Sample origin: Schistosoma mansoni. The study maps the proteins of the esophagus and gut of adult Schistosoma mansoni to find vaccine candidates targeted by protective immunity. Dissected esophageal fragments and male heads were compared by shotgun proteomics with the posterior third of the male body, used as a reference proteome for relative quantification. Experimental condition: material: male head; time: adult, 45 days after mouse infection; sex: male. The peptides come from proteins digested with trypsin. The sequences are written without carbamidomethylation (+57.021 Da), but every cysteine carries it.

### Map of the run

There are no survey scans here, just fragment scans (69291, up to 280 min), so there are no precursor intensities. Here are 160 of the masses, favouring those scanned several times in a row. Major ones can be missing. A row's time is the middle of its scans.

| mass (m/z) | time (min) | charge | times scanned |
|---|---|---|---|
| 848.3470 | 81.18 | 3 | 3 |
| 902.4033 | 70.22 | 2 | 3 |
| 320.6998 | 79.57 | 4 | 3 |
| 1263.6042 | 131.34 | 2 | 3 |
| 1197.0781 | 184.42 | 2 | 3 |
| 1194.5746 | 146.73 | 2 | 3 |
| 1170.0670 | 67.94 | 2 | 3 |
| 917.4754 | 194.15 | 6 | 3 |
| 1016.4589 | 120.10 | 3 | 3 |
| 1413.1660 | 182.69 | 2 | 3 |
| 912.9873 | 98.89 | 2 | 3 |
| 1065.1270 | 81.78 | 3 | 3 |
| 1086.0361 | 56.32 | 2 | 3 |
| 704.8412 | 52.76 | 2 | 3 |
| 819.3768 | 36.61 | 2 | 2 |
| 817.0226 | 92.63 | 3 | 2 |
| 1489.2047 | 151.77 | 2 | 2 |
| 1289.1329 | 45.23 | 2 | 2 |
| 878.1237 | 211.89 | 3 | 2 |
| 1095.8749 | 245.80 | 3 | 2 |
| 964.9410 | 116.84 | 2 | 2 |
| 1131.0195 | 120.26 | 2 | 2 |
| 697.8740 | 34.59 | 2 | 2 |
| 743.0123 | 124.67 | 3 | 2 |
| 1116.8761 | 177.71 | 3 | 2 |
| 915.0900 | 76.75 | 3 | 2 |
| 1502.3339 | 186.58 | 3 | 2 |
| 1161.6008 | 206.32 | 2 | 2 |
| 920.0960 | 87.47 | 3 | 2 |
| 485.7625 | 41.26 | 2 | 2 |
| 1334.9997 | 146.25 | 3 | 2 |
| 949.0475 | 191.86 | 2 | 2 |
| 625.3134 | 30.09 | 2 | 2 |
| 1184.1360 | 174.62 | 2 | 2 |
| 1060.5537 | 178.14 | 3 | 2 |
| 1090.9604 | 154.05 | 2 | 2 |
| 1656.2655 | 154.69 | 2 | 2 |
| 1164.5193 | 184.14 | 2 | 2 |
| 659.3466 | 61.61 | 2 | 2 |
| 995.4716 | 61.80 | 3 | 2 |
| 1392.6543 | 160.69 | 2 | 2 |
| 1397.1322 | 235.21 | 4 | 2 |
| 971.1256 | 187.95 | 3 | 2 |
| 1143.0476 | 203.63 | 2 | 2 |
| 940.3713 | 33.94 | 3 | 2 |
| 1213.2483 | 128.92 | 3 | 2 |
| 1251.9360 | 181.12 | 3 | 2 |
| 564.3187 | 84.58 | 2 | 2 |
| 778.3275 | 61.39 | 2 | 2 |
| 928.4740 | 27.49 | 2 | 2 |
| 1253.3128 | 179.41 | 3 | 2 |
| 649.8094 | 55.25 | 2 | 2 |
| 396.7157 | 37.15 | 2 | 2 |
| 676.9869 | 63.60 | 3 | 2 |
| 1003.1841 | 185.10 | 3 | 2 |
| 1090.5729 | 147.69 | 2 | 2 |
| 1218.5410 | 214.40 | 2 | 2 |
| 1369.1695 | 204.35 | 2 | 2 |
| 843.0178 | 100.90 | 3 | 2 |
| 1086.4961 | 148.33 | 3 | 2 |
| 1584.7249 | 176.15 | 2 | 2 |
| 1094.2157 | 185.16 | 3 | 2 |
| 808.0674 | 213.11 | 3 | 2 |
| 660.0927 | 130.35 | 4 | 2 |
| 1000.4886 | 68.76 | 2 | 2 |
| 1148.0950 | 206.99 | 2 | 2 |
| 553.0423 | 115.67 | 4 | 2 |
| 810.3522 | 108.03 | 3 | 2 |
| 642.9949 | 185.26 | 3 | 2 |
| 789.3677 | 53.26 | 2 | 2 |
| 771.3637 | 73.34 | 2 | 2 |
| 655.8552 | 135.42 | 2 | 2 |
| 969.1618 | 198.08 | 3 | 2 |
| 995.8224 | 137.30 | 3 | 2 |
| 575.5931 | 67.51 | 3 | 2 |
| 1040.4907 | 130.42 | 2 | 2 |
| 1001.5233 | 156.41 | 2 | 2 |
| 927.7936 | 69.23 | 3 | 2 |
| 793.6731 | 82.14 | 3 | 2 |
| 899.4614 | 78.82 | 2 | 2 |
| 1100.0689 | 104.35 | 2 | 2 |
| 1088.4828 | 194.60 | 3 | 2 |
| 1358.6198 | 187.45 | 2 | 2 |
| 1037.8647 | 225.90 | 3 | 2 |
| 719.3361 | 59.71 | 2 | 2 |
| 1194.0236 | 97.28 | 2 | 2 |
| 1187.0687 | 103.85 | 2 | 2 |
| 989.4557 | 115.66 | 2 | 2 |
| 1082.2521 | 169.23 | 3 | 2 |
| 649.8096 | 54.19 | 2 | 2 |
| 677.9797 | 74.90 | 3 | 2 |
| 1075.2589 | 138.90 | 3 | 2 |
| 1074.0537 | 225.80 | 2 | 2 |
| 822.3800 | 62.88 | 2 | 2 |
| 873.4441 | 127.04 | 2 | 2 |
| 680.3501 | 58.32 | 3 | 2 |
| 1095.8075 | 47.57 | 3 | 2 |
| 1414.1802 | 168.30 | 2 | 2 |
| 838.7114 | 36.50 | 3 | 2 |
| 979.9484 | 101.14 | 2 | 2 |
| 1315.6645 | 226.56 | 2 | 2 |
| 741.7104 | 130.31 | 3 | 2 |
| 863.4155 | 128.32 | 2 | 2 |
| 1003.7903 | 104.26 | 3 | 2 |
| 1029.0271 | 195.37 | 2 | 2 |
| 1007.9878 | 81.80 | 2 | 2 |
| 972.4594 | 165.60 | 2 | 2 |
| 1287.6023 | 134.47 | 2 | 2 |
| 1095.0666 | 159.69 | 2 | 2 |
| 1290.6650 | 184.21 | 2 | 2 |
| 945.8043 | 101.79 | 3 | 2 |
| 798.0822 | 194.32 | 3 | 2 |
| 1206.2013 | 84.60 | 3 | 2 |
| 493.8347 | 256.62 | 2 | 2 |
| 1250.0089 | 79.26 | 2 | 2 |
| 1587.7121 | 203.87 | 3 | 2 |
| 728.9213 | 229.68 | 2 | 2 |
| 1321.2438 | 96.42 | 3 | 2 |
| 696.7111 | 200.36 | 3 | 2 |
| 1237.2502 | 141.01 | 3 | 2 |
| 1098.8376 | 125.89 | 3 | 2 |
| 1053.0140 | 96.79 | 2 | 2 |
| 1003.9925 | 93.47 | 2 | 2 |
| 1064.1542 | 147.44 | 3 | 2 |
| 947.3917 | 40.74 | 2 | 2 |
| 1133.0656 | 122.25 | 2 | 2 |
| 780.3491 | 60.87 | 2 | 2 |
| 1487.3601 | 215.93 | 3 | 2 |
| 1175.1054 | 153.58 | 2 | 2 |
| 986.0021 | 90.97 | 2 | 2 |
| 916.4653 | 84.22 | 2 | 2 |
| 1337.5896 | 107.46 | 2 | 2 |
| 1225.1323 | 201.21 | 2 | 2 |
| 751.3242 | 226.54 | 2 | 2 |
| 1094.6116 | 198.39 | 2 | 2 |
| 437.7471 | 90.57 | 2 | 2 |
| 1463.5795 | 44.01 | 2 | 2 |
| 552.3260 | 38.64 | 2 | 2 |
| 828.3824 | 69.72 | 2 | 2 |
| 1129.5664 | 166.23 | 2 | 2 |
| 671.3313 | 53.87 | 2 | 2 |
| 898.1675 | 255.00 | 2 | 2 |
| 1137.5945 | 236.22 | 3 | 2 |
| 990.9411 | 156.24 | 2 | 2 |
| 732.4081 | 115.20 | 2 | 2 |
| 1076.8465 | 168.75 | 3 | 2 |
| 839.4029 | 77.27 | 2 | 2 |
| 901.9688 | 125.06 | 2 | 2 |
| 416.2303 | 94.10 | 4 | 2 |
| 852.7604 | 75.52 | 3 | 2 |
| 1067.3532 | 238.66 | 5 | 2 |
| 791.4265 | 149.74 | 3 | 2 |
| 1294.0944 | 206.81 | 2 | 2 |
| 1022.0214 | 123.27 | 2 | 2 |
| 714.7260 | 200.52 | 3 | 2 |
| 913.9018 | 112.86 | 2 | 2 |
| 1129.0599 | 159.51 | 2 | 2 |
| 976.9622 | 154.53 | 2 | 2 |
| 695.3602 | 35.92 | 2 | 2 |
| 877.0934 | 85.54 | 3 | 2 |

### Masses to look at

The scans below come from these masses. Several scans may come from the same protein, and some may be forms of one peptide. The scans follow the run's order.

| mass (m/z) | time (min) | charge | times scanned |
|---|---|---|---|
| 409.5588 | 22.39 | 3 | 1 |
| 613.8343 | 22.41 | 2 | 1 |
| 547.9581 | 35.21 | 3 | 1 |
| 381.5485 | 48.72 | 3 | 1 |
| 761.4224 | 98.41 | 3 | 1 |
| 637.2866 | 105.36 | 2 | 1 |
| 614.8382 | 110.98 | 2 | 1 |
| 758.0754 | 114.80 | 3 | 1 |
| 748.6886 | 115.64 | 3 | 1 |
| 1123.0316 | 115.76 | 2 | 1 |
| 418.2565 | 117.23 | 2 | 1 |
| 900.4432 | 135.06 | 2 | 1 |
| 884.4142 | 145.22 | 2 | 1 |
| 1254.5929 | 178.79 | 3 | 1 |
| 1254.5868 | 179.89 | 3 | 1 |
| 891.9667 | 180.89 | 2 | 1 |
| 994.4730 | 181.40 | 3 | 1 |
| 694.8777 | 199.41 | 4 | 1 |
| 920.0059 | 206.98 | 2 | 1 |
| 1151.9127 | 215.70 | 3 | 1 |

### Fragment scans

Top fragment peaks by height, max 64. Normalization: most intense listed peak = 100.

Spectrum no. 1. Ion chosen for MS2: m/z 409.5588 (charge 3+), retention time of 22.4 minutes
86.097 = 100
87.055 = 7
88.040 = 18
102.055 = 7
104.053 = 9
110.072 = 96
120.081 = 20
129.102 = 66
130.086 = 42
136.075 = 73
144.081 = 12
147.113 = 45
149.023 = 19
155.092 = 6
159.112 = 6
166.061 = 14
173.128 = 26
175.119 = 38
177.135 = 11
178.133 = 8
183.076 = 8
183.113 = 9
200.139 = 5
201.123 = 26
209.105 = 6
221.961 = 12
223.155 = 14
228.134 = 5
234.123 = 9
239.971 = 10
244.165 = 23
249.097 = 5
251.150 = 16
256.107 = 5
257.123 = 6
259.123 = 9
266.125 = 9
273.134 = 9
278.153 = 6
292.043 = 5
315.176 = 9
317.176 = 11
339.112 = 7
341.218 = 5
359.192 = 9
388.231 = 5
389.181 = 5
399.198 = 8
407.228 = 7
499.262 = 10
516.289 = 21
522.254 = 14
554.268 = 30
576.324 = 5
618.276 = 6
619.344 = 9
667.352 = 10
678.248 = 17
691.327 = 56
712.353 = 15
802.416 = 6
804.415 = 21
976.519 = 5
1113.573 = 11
Putative peptide: LHANRPDLYK
P(correct): 0.90
Protein: Mannose-6-phosphate isomerase (A0A3Q0KIY2)
What each peak is:
86.10  immonium L/I
110.07  immonium H
136.08  immonium Y
129.10  y1-H2O+
147.11  y1+
130.09  y1-NH3+
804.42  b7+
88.04  immonium D
251.15  b2+
223.16  a2+
1113.57  y9+
87.06  immonium N
976.52  y8+

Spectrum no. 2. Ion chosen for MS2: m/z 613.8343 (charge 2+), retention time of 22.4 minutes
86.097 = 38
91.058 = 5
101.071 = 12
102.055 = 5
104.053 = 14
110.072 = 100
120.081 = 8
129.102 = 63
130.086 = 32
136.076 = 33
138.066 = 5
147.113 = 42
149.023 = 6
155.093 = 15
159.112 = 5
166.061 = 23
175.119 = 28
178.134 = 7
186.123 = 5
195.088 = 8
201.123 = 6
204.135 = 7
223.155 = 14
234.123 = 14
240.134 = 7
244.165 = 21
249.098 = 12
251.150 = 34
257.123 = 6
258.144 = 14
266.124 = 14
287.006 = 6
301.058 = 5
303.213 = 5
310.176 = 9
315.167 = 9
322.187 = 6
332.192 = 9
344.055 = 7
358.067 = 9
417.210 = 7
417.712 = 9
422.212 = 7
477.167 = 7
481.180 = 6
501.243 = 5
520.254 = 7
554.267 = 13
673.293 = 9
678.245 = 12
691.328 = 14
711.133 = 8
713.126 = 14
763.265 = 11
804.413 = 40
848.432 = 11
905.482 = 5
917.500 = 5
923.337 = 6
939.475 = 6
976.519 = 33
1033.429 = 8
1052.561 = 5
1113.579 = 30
The same neutral mass as scan 1, at another charge and at about the same time. Recurring here: that scan's b2+, b7+, y1+, y8+ and y9+.
Putative peptide: LHANRPDLYK
P(correct): 0.99
Protein: Mannose-6-phosphate isomerase (A0A3Q0KIY2)
What each peak is:
110.07  immonium H
129.10  y1-H2O+
147.11  y1+
804.41  b7+
86.10  immonium L/I
251.15  b2+
136.08  immonium Y
976.52  y8+
130.09  y1-NH3+
1113.58  y9+
223.16  a2+
310.18  y2+
322.19  b3+
917.50  b8+
905.48  y7+

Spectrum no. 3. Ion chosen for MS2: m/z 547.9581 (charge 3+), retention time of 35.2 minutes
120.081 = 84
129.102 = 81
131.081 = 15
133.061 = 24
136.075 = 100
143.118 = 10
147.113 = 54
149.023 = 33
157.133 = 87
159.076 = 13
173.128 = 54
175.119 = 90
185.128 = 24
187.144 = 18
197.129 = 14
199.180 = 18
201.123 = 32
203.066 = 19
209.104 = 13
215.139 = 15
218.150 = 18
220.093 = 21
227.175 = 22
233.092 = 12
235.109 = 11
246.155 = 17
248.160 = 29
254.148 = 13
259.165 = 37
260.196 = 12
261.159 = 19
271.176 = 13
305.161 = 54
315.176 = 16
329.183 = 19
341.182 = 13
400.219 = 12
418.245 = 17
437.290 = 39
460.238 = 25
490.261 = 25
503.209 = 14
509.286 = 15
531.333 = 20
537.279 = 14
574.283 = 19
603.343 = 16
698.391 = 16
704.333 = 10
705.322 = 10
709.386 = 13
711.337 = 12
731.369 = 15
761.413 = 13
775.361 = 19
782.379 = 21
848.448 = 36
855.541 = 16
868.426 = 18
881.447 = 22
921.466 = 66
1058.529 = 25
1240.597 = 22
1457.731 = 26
Putative peptide: ALSIQAHPDKEYAAK
P(correct): 0.90
Protein: Mannose-6-phosphate isomerase (A0A3Q0KIY2)
What each peak is:
136.08  immonium Y
157.13  a2+
129.10  y1-H2O+
921.47  y8+
147.11  y1+
201.12  y2-NH3+
1457.73  y13+
1058.53  y9+
185.13  b2+
1240.60  y11-NH3+
329.18  int. SIQ
218.15  y2+
254.15  b3-H2O+
271.18  y3-H2O+
709.39  y6+
341.18  int. PDK
400.22  int. SIQA

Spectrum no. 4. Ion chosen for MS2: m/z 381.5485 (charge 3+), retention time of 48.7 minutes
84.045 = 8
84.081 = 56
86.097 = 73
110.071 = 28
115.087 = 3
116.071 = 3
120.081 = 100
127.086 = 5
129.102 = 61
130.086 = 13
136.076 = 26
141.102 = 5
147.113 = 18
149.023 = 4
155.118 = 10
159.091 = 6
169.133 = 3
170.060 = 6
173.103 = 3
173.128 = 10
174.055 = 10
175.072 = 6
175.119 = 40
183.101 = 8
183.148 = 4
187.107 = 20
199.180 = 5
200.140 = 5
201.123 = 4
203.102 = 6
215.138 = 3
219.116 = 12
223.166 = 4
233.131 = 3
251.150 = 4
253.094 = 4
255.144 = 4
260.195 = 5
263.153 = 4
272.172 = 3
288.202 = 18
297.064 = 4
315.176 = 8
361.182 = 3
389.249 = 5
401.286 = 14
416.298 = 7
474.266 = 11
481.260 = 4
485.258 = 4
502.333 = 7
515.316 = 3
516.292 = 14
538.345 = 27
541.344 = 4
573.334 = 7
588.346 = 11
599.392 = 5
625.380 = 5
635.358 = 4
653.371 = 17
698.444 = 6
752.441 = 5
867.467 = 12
Putative peptide: FKDVDHLLR
P(correct): 0.99
Protein: Mannose-6-phosphate isomerase (A0A3Q0KIY2)
What each peak is:
120.08  immonium F
86.10  immonium L/I
84.08  immonium K-NH3
175.12  y1+
110.07  immonium H
538.35  y4+
288.20  y2+
653.37  y5+
401.29  y3+
867.47  y7+
752.44  y6+
635.36  y5-H2O+
251.15  int. HL
253.09  int. DH

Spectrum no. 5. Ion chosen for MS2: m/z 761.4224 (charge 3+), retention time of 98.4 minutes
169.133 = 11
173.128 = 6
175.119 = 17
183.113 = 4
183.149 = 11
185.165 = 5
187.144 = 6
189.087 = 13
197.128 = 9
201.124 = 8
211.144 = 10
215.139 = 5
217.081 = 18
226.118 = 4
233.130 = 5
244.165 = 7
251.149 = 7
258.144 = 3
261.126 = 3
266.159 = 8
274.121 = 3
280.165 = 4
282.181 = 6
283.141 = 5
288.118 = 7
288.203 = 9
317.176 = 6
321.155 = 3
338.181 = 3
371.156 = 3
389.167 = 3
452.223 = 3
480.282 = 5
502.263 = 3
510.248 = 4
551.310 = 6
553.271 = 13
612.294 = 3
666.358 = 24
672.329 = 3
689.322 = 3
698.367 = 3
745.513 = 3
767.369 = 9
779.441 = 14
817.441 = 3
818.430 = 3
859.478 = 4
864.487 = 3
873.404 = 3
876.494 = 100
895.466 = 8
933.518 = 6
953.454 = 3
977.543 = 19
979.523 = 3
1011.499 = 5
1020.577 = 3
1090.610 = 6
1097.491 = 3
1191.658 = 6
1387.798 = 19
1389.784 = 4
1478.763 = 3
Putative peptide: SEATQLHKPVTLTPLLTNYR
P(correct): 0.99
Protein: Lamin B receptor (ERG24) (A0A3Q0KKM9)
What each peak is:
876.49  y7+
666.36  y5+
1387.80  y12+
977.54  y8+
217.08  b2+
175.12  y1+
779.44  y6+
553.27  y4+
189.09  a2+
183.15  int. PL-CO
169.13  int. PV-CO
211.14  int. PL
767.37  b7+
197.13  int. PV
266.16  int. HK
895.47  b8+
201.12  int. VT
251.15  int. LH
288.12  b3+
1090.61  y9+
187.14  int. TL-CO
173.13  int. VT-CO
1191.66  y10+
215.14  int. TL
859.48  y7-NH3+
183.11  int. VT-H2O
389.17  b4+
371.16  b4-H2O+
452.22  y3+
321.16  y2-NH3+
338.18  y2+
612.29  b6-H2O+

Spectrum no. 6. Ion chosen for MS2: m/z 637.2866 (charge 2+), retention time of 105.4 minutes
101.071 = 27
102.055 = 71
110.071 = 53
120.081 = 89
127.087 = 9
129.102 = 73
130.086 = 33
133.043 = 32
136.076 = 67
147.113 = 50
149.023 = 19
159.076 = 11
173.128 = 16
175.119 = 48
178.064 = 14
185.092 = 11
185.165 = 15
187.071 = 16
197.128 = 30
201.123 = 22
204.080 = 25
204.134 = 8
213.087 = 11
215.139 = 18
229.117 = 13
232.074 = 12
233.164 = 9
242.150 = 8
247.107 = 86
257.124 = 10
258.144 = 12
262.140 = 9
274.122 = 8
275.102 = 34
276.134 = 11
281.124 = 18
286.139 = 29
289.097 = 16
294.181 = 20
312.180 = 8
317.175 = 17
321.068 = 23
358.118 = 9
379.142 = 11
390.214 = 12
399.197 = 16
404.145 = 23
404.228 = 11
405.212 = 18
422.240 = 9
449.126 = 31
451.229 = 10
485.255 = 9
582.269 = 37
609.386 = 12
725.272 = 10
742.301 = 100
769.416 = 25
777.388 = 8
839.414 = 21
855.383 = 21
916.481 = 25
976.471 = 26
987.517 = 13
Putative peptide: CAFQVYDWGK
P(correct): 0.99
Protein: Mannose-6-phosphate isomerase (A0A3Q0KIY2)
What each peak is:
120.08  immonium F
129.10  y1-H2O+
136.08  immonium Y
147.11  y1+
130.09  y1-NH3+
133.04  a1+
101.07  immonium Q
204.08  a2+
232.07  b2+
390.21  y3+
379.14  b3+
204.13  y2+

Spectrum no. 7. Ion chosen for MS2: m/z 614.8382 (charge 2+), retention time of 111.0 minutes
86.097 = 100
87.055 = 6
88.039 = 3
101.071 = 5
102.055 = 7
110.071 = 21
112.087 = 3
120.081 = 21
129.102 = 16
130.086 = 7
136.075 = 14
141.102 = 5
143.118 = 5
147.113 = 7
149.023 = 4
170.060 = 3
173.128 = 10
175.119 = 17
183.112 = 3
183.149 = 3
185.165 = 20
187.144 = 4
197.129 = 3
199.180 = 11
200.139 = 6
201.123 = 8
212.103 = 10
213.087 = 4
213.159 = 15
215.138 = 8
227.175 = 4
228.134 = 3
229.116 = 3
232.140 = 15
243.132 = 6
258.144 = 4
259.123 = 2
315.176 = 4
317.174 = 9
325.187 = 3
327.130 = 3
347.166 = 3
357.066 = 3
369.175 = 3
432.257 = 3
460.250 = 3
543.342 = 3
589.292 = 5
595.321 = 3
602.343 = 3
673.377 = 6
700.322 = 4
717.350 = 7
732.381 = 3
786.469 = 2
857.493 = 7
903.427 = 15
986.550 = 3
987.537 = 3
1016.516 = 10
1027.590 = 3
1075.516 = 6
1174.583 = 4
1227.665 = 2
Putative peptide: IEEALALWQR
P(correct): 0.99
Protein: Putative splicing factor 3a (A0A3Q0KBM9)
What each peak is:
86.10  immonium L/I
175.12  y1+
215.14  a2+
857.49  y7+
102.06  immonium E
243.13  b2+
673.38  y5+
101.07  immonium Q
986.55  y8+
112.09  immonium R-NH3
602.34  y4+
786.47  y6+

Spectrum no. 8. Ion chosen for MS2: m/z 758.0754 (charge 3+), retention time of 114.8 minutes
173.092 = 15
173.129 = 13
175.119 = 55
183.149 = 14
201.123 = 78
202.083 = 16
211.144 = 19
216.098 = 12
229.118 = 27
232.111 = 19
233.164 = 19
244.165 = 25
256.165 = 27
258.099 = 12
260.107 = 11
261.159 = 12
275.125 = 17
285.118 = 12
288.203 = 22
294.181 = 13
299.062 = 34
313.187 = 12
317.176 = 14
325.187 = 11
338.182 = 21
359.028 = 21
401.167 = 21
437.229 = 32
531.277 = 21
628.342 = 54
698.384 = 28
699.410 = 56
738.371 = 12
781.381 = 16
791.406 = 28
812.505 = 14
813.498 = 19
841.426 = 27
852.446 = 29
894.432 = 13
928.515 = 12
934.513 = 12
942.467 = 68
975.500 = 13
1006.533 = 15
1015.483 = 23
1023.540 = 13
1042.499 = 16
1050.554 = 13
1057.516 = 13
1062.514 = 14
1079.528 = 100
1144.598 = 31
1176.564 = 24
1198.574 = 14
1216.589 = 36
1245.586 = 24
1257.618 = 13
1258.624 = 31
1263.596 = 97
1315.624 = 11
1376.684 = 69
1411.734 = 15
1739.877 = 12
Putative peptide: AALFLQESDIHLHVPQGATPK
P(correct): 0.90
Protein: Lon protease homolog, mitochondrial (A0A3Q0KL23)
What each peak is:
698.38  y7+
256.17  b3+
244.17  y2+
738.37  b13++
1739.88  y16-NH3+
934.51  y9+

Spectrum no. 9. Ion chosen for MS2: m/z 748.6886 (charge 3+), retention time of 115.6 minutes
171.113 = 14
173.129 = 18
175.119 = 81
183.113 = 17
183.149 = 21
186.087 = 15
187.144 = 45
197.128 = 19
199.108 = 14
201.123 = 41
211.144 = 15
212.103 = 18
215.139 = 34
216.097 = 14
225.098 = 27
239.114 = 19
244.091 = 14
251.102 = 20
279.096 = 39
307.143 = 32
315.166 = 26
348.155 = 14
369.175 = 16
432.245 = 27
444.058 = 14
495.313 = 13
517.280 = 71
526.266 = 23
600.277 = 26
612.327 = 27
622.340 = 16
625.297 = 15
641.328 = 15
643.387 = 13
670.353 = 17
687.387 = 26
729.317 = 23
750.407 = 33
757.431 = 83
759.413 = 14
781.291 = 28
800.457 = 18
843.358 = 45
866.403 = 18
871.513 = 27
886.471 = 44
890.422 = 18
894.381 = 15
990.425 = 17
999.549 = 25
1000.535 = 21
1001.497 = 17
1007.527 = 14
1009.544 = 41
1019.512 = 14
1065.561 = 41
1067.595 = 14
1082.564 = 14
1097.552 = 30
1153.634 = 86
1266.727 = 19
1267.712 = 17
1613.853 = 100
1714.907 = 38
Putative peptide: KADIQTLSGPNEFNEFYDR
P(correct): 0.90
Protein: Putative splicing factor 3a (A0A3Q0KBM9)
What each peak is:
175.12  y1+
843.36  y6+
315.17  b3+
600.28  y4+
729.32  y5+
990.43  y7+
183.11  b2-NH3+

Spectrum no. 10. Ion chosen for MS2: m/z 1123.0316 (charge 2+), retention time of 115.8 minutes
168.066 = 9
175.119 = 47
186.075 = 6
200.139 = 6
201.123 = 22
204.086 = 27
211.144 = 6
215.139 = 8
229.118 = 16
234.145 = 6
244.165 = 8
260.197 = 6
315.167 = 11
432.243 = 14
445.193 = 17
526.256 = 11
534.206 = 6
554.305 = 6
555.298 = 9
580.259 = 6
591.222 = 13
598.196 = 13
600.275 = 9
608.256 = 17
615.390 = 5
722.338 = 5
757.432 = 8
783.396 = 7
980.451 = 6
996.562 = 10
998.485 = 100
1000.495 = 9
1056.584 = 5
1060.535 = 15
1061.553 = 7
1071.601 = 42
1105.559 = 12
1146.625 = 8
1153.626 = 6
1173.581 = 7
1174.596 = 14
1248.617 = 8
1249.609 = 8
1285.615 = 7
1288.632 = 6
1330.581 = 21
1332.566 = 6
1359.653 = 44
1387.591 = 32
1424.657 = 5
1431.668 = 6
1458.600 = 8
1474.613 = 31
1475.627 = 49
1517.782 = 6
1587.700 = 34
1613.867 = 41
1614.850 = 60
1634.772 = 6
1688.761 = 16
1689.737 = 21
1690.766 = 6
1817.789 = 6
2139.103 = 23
Putative peptide: KADIQTLSGPNEFNEFYDR isolated at M+1
P(correct): 0.95
Other candidates: KADIQ[Deamidated]TLSGPNEFNEFYDR [0.05]
Protein: Putative splicing factor 3a (A0A3Q0KBM9)
What each peak is (first sequence):
1475.63  y12+ M+1
175.12  y1+
1587.70  y13+
1387.59  y11+
1474.61  y12+
1330.58  y10+
608.26  y9-H2O++
1688.76  y14+
315.17  b3+
600.28  y4+
200.14  b2+

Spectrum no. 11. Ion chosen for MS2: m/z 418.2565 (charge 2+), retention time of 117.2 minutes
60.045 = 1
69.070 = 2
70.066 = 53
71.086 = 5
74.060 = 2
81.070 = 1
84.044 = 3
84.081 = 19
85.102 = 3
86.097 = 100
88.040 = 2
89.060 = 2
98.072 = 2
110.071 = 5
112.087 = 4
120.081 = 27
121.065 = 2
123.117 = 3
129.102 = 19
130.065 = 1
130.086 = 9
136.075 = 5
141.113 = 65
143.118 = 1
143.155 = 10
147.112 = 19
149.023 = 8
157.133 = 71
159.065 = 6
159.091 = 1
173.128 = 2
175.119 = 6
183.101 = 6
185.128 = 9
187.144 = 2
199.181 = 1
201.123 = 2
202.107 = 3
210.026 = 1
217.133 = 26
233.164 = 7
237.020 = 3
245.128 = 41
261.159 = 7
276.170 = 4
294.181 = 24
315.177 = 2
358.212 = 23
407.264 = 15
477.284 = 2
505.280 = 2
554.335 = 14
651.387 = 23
Putative peptide: ALPFLFK
P(correct): 0.99
Protein: Mannose-6-phosphate isomerase (A0A3Q0KIY2)
What each peak is:
86.10  immonium L/I
157.13  a2+
70.07  immonium P
245.13  int. PF
120.08  immonium F
217.13  int. PF-CO
294.18  y2+
358.21  int. LPF
651.39  y5+
129.10  y1-H2O+
147.11  y1+
84.08  immonium K-NH3
407.26  y3+
554.34  y4+
185.13  b2+
130.09  y1-NH3+
233.16  int. FL-CO
261.16  int. FL
276.17  y2-H2O+
505.28  int. PFLF

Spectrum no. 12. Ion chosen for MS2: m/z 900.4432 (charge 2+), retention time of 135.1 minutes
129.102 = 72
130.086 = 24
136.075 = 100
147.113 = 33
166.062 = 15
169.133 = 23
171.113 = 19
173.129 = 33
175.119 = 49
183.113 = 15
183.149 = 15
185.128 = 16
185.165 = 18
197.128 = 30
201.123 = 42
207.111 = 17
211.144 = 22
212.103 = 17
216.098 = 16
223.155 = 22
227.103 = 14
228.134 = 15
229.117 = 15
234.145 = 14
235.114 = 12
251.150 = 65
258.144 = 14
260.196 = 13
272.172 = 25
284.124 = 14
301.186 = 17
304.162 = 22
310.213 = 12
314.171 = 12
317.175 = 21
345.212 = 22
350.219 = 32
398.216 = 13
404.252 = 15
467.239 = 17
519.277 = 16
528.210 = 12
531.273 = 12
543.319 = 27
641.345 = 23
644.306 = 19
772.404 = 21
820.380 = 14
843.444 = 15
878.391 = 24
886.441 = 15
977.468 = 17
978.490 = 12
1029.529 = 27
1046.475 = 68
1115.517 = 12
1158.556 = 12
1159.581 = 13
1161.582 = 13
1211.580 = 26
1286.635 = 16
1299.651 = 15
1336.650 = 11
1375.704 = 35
Putative peptide: VGTFVHIPEWDDLGSK
P(correct): 0.90
Protein: Lon protease homolog, mitochondrial (A0A3Q0KL23)
What each peak is:
129.10  a2+
1046.48  y9+
147.11  y1+
350.22  int. VHI
130.09  y1-NH3+
641.35  b6+
519.28  y5+
404.25  y4+
234.15  y2+
258.14  b3+
820.38  y7+
1159.58  y10+
528.21  int. PEWD
Probably mixed in: LAEMAQEWALQCVPR, charge 2, m/z 901.44; its peaks: y1+ 175.12, b2+ 185.13, y2+ 272.17, b3+ 314.17, y4+ 531.27, b6+ 644.31, y8+ 1029.53, y10+ 1286.64

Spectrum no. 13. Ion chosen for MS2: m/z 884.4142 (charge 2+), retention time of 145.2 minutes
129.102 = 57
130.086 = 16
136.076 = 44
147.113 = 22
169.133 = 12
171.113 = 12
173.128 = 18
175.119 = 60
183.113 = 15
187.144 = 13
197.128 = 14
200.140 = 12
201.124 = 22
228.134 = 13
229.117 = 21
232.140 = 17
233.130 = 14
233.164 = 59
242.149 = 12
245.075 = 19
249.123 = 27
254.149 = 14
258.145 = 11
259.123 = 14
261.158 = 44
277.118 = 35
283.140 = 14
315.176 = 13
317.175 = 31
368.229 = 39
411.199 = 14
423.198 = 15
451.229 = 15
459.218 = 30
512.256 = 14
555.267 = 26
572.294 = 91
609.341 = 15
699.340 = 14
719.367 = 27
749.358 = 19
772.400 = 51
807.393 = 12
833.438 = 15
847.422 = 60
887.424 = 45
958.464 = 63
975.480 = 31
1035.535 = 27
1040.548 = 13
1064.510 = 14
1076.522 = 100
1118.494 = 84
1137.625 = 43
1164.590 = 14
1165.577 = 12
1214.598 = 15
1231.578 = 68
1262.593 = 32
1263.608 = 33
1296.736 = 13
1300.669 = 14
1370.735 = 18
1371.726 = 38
Putative peptide: FETQWTQGAFPGWGR
P(correct): 0.99
Protein: Putative splicing factor 3a (A0A3Q0KBM9)
What each peak is:
1076.52  y10+
572.29  y5+
958.46  y9-NH3+
847.42  y8+
175.12  y1+
277.12  b2+
1262.59  y11+
975.48  y9+
249.12  a2+
719.37  y6+
555.27  y5-NH3+
232.14  y2+

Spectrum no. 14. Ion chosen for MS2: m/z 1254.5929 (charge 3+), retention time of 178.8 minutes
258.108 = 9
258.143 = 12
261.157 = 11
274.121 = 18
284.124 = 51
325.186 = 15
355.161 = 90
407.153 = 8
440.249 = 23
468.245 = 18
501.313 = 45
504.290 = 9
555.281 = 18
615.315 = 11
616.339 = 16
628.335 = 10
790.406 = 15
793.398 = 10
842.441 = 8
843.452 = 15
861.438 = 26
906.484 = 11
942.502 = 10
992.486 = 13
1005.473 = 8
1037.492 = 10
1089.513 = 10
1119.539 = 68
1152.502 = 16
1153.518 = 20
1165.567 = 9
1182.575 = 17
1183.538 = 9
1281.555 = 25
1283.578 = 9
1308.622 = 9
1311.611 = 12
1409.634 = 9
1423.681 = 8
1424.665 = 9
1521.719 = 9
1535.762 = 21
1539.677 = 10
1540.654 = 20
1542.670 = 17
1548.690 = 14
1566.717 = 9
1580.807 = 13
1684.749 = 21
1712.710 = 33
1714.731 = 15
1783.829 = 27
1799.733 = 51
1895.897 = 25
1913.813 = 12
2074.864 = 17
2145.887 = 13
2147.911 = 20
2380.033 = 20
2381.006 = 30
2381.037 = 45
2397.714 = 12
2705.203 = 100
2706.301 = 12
Putative peptide: LSPGEAIFLEPNLPHAYLSGDCVECMASSDNVIR
P(correct): 0.90
Protein: Mannose-6-phosphate isomerase (A0A3Q0KIY2)
What each peak is:
2705.20  y24+
355.16  int. PGEA
284.12  int. PGE
1799.73  y16+
501.31  y4+
2381.04  y21+
1712.71  y15+
861.44  y8+
1281.56  y11+
1540.65  y13+
468.25  int. PGEAI
555.28  b6+
1182.58  b22-H2O++
1152.50  y10+
616.34  y5+
790.41  y7+
325.19  int. PNL
992.49  y9+
258.14  int. LSG
615.32  int. PGEAIF
258.11  int. GEA

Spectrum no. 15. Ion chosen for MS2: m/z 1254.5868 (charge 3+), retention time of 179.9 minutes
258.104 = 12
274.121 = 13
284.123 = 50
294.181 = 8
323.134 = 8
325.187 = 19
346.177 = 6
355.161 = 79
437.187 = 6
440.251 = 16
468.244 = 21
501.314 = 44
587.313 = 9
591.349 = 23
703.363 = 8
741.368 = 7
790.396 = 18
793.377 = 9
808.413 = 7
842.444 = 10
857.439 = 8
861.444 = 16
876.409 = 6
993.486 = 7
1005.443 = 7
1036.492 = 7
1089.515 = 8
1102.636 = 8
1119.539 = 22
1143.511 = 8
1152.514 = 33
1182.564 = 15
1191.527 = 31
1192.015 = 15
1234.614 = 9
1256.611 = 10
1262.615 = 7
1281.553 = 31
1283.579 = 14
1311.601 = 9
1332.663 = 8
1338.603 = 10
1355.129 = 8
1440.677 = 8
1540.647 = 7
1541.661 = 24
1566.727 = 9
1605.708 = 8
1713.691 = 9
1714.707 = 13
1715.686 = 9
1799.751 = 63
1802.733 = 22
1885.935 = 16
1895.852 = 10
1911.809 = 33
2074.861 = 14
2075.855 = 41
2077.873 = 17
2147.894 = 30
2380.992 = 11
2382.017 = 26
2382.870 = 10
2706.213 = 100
Same precursor as scan 14. The peaks in common include that scan's y4+, y7+, y8+, y10+, y11+, y13+, y16+ and y21+.
Putative peptide: LSPGEAIFLEPNLPHAYLSGDCVECMASSDNVIR
P(correct): 0.90
Protein: Mannose-6-phosphate isomerase (A0A3Q0KIY2)
What each peak is:
355.16  int. PGEA
1799.75  y16+
284.12  int. PGE
501.31  y4+
2075.86  y18+
1152.51  y10+
1281.55  y11+
468.24  int. PGEAI
325.19  int. PNL
790.40  y7+
861.44  y8+
1182.56  b22-H2O++
2380.99  y21+
703.36  y6+
808.41  b15++
1540.65  y13+

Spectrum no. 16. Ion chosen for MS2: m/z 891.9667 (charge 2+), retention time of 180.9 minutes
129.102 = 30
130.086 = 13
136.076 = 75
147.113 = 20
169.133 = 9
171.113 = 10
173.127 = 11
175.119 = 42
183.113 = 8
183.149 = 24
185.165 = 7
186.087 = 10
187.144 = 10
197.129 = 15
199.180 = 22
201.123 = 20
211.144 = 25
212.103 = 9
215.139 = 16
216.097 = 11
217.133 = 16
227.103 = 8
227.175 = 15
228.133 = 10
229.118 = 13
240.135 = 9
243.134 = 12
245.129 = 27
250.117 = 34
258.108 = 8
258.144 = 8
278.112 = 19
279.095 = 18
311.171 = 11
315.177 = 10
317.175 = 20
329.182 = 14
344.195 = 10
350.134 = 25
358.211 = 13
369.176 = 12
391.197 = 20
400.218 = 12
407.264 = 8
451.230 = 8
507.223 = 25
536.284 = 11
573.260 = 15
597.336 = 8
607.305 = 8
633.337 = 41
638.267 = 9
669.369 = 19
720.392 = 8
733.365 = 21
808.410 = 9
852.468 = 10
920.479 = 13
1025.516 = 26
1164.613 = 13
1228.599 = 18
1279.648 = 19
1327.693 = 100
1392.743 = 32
Putative peptide: NYILDTETLGEVFIR
P(correct): 0.90
Protein: Mannose-6-phosphate isomerase (A0A3Q0KIY2)
What each peak is:
136.08  immonium Y
175.12  y1+
250.12  a2+
1392.74  y12+
391.20  b3+
1279.65  y11+
278.11  b2+
1164.61  y10+
720.39  y6+

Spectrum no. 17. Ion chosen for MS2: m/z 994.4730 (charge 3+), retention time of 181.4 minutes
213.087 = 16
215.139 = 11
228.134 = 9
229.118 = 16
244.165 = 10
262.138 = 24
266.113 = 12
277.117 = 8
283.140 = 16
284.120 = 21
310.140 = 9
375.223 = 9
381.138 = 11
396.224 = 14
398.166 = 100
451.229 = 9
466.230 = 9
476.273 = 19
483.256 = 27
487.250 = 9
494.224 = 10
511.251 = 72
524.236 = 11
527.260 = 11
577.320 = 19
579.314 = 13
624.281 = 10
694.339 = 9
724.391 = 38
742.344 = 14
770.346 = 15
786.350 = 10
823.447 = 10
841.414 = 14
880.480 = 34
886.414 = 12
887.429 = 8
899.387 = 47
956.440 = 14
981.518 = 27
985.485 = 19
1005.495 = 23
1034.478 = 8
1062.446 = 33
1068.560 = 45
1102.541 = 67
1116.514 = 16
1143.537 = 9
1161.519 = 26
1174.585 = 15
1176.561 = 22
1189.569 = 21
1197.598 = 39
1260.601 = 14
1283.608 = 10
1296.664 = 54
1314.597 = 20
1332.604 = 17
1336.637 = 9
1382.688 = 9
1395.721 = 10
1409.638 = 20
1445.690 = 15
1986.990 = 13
Putative peptide: KPIEDDTSVMSEIVTFSPPVDDFAVDK
P(correct): 0.90
Protein: Mannose-6-phosphate isomerase (A0A3Q0KIY2)
What each peak is:
1102.54  y10+
262.14  y2+
1005.50  y9+
1189.57  y11+
1409.64  b26-NH3++
1314.60  b12-H2O+
985.49  b9+
1332.60  b12+
1116.51  b10+
1445.69  b13+
579.31  y5+
886.41  b8+
524.24  int. PPVDD
1336.64  y12+
694.34  y6+

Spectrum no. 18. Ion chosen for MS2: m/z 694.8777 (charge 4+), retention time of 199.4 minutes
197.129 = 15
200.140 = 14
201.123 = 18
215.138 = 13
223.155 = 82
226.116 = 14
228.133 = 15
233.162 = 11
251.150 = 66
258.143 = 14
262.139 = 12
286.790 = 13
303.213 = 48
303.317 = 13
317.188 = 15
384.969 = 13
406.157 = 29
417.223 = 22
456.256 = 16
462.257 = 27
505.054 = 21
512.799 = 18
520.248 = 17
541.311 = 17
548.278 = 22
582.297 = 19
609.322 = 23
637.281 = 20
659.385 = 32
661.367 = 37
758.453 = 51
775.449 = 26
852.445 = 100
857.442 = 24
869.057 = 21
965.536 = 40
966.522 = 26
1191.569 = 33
Putative peptide: HIPELHAIIGPDFTN[Deamidated]GLLNIFTVDK isolated at M+1
P(correct): 0.45
Other candidates: HIPELHAIIGPDFTNGLLNIFTVDK isolated at M+2 [0.40]
Protein: Mannose-6-phosphate isomerase (A0A3Q0KIY2)
What each peak is (first sequence):
223.16  a2+
251.15  b2+
661.37  int. PELHAI
462.26  y4+
857.44  b16++
609.32  y5+
548.28  int. PELHA
512.80  b9++
541.31  b10++
456.26  b8++
262.14  y2+

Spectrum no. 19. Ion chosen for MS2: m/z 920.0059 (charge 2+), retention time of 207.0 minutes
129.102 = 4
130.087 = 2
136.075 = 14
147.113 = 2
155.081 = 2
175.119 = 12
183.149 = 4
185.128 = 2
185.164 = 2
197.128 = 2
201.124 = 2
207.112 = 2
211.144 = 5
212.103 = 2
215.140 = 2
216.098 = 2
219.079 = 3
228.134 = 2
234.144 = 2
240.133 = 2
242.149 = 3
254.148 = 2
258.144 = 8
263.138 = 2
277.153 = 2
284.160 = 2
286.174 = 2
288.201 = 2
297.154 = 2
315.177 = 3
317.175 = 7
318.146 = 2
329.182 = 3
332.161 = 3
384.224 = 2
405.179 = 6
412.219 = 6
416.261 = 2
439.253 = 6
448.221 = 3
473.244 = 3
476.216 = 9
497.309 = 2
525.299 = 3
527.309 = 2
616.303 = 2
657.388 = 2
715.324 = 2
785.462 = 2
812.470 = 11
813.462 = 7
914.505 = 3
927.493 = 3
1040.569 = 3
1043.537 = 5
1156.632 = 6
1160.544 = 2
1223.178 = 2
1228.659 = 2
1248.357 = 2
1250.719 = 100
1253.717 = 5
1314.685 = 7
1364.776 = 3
Putative peptide: SGLM[Oxidation]ALPLIDLTYIFR
P(correct): 0.99
Protein: Lamin B receptor (ERG24) (A0A3Q0KKM9)
What each peak is:
1250.72  y10+
136.08  immonium Y
175.12  y1+
812.47  y6+
476.22  b5+
258.14  b3+
412.22  b5-CH4SO+
405.18  b4+
439.25  int. PLID
211.14  int. LP
183.15  int. LP-CO
332.16  int. LM[Oxidation]A
927.49  y7+
525.30  b6-CH4SO+
1040.57  y8+
448.22  a5+
219.08  int. M[Oxidation]A
277.15  int. YI
185.13  int. AL
215.14  int. LT
197.13  int. LT-H2O
240.13  b3-H2O+
318.15  int. GLM[Oxidation]

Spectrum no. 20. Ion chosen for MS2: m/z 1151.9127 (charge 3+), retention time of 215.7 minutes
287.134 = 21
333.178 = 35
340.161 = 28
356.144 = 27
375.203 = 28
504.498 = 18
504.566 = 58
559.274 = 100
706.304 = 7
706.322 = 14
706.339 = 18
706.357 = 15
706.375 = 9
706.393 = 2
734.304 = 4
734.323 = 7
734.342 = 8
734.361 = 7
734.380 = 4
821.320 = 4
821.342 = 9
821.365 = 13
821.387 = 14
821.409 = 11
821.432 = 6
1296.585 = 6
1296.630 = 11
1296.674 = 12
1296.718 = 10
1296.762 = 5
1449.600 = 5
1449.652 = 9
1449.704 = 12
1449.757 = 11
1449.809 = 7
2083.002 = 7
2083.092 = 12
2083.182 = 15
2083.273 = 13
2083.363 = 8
Putative peptide: NIFVSPFLNFDPSILVSNPEEQFIFPEGEK
P(correct): 0.60
Protein: Mitochondrial import inner membrane translocase subunit Tim23 (G4VTF1), if the peptide is right
What each peak is:
559.27  y5+
333.18  y3+
375.20  b3+
356.14  int. PEE
706.34  y6+
1449.70  y12+

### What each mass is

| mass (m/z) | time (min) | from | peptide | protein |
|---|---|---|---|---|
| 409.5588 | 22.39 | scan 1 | LHANRPDLYK | Mannose-6-phosphate isomerase (A0A3Q0KIY2) |
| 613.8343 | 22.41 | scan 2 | LHANRPDLYK | Mannose-6-phosphate isomerase (A0A3Q0KIY2) |
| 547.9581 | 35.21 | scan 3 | ALSIQAHPDKEYAAK | Mannose-6-phosphate isomerase (A0A3Q0KIY2) |
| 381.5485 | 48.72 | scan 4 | FKDVDHLLR | Mannose-6-phosphate isomerase (A0A3Q0KIY2) |
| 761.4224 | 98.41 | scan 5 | SEATQLHKPVTLTPLLTNYR | Lamin B receptor (ERG24) (A0A3Q0KKM9) |
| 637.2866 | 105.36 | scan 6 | CAFQVYDWGK | Mannose-6-phosphate isomerase (A0A3Q0KIY2) |
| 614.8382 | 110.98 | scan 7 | IEEALALWQR | Putative splicing factor 3a (A0A3Q0KBM9) |
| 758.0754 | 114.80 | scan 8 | AALFLQESDIHLHVPQGATPK | Lon protease homolog, mitochondrial (A0A3Q0KL23) |
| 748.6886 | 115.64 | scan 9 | KADIQTLSGPNEFNEFYDR | Putative splicing factor 3a (A0A3Q0KBM9) |
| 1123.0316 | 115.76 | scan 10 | KADIQTLSGPNEFNEFYDR isolated at M+1 | Putative splicing factor 3a (A0A3Q0KBM9) |
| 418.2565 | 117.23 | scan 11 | ALPFLFK | Mannose-6-phosphate isomerase (A0A3Q0KIY2) |
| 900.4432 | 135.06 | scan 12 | VGTFVHIPEWDDLGSK | Lon protease homolog, mitochondrial (A0A3Q0KL23) |
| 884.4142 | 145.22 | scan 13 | FETQWTQGAFPGWGR | Putative splicing factor 3a (A0A3Q0KBM9) |
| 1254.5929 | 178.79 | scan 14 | LSPGEAIFLEPNLPHAYLSGDCVECMASSDNVIR | Mannose-6-phosphate isomerase (A0A3Q0KIY2) |
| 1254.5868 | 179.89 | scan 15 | LSPGEAIFLEPNLPHAYLSGDCVECMASSDNVIR | Mannose-6-phosphate isomerase (A0A3Q0KIY2) |
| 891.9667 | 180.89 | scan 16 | NYILDTETLGEVFIR | Mannose-6-phosphate isomerase (A0A3Q0KIY2) |
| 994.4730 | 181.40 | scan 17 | KPIEDDTSVMSEIVTFSPPVDDFAVDK | Mannose-6-phosphate isomerase (A0A3Q0KIY2) |
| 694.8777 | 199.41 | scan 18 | HIPELHAIIGPDFTN[Deamidated]GLLNIFTVDK isolated at M+1 (uncertain) | Mannose-6-phosphate isomerase (A0A3Q0KIY2) |
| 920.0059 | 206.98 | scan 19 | SGLM[Oxidation]ALPLIDLTYIFR | Lamin B receptor (ERG24) (A0A3Q0KKM9) |
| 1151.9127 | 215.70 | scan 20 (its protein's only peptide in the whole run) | NIFVSPFLNFDPSILVSNPEEQFIFPEGEK (uncertain) | Mitochondrial import inner membrane translocase subunit Tim23 (G4VTF1), if the peptide is right (rests on one peptide) |

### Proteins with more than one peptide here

- Scans 1, 2, 3, 4, 6, 11, 14, 15, 16, 17 and 18: 9 peptides of Mannose-6-phosphate isomerase (A0A3Q0KIY2). These scans cover residues 6-15, 83-89, 96-120, 153-177, 223-237, 259-292, 299-307 and 344-370 of its 477 residues.
- Scans 5 and 19: 2 peptides of Lamin B receptor (ERG24) (A0A3Q0KKM9). These scans cover residues 129-148 and 373-388 of its 606 residues.
- Scans 7, 9, 10 and 13: 3 peptides of Putative splicing factor 3a (A0A3Q0KBM9). These scans cover residues 69-87, 217-231 and 469-478 of its 518 residues.
- Scans 8 and 12: 2 peptides of Lon protease homolog, mitochondrial (A0A3Q0KL23). These scans cover residues 208-223 and 955-975 of its 1072 residues.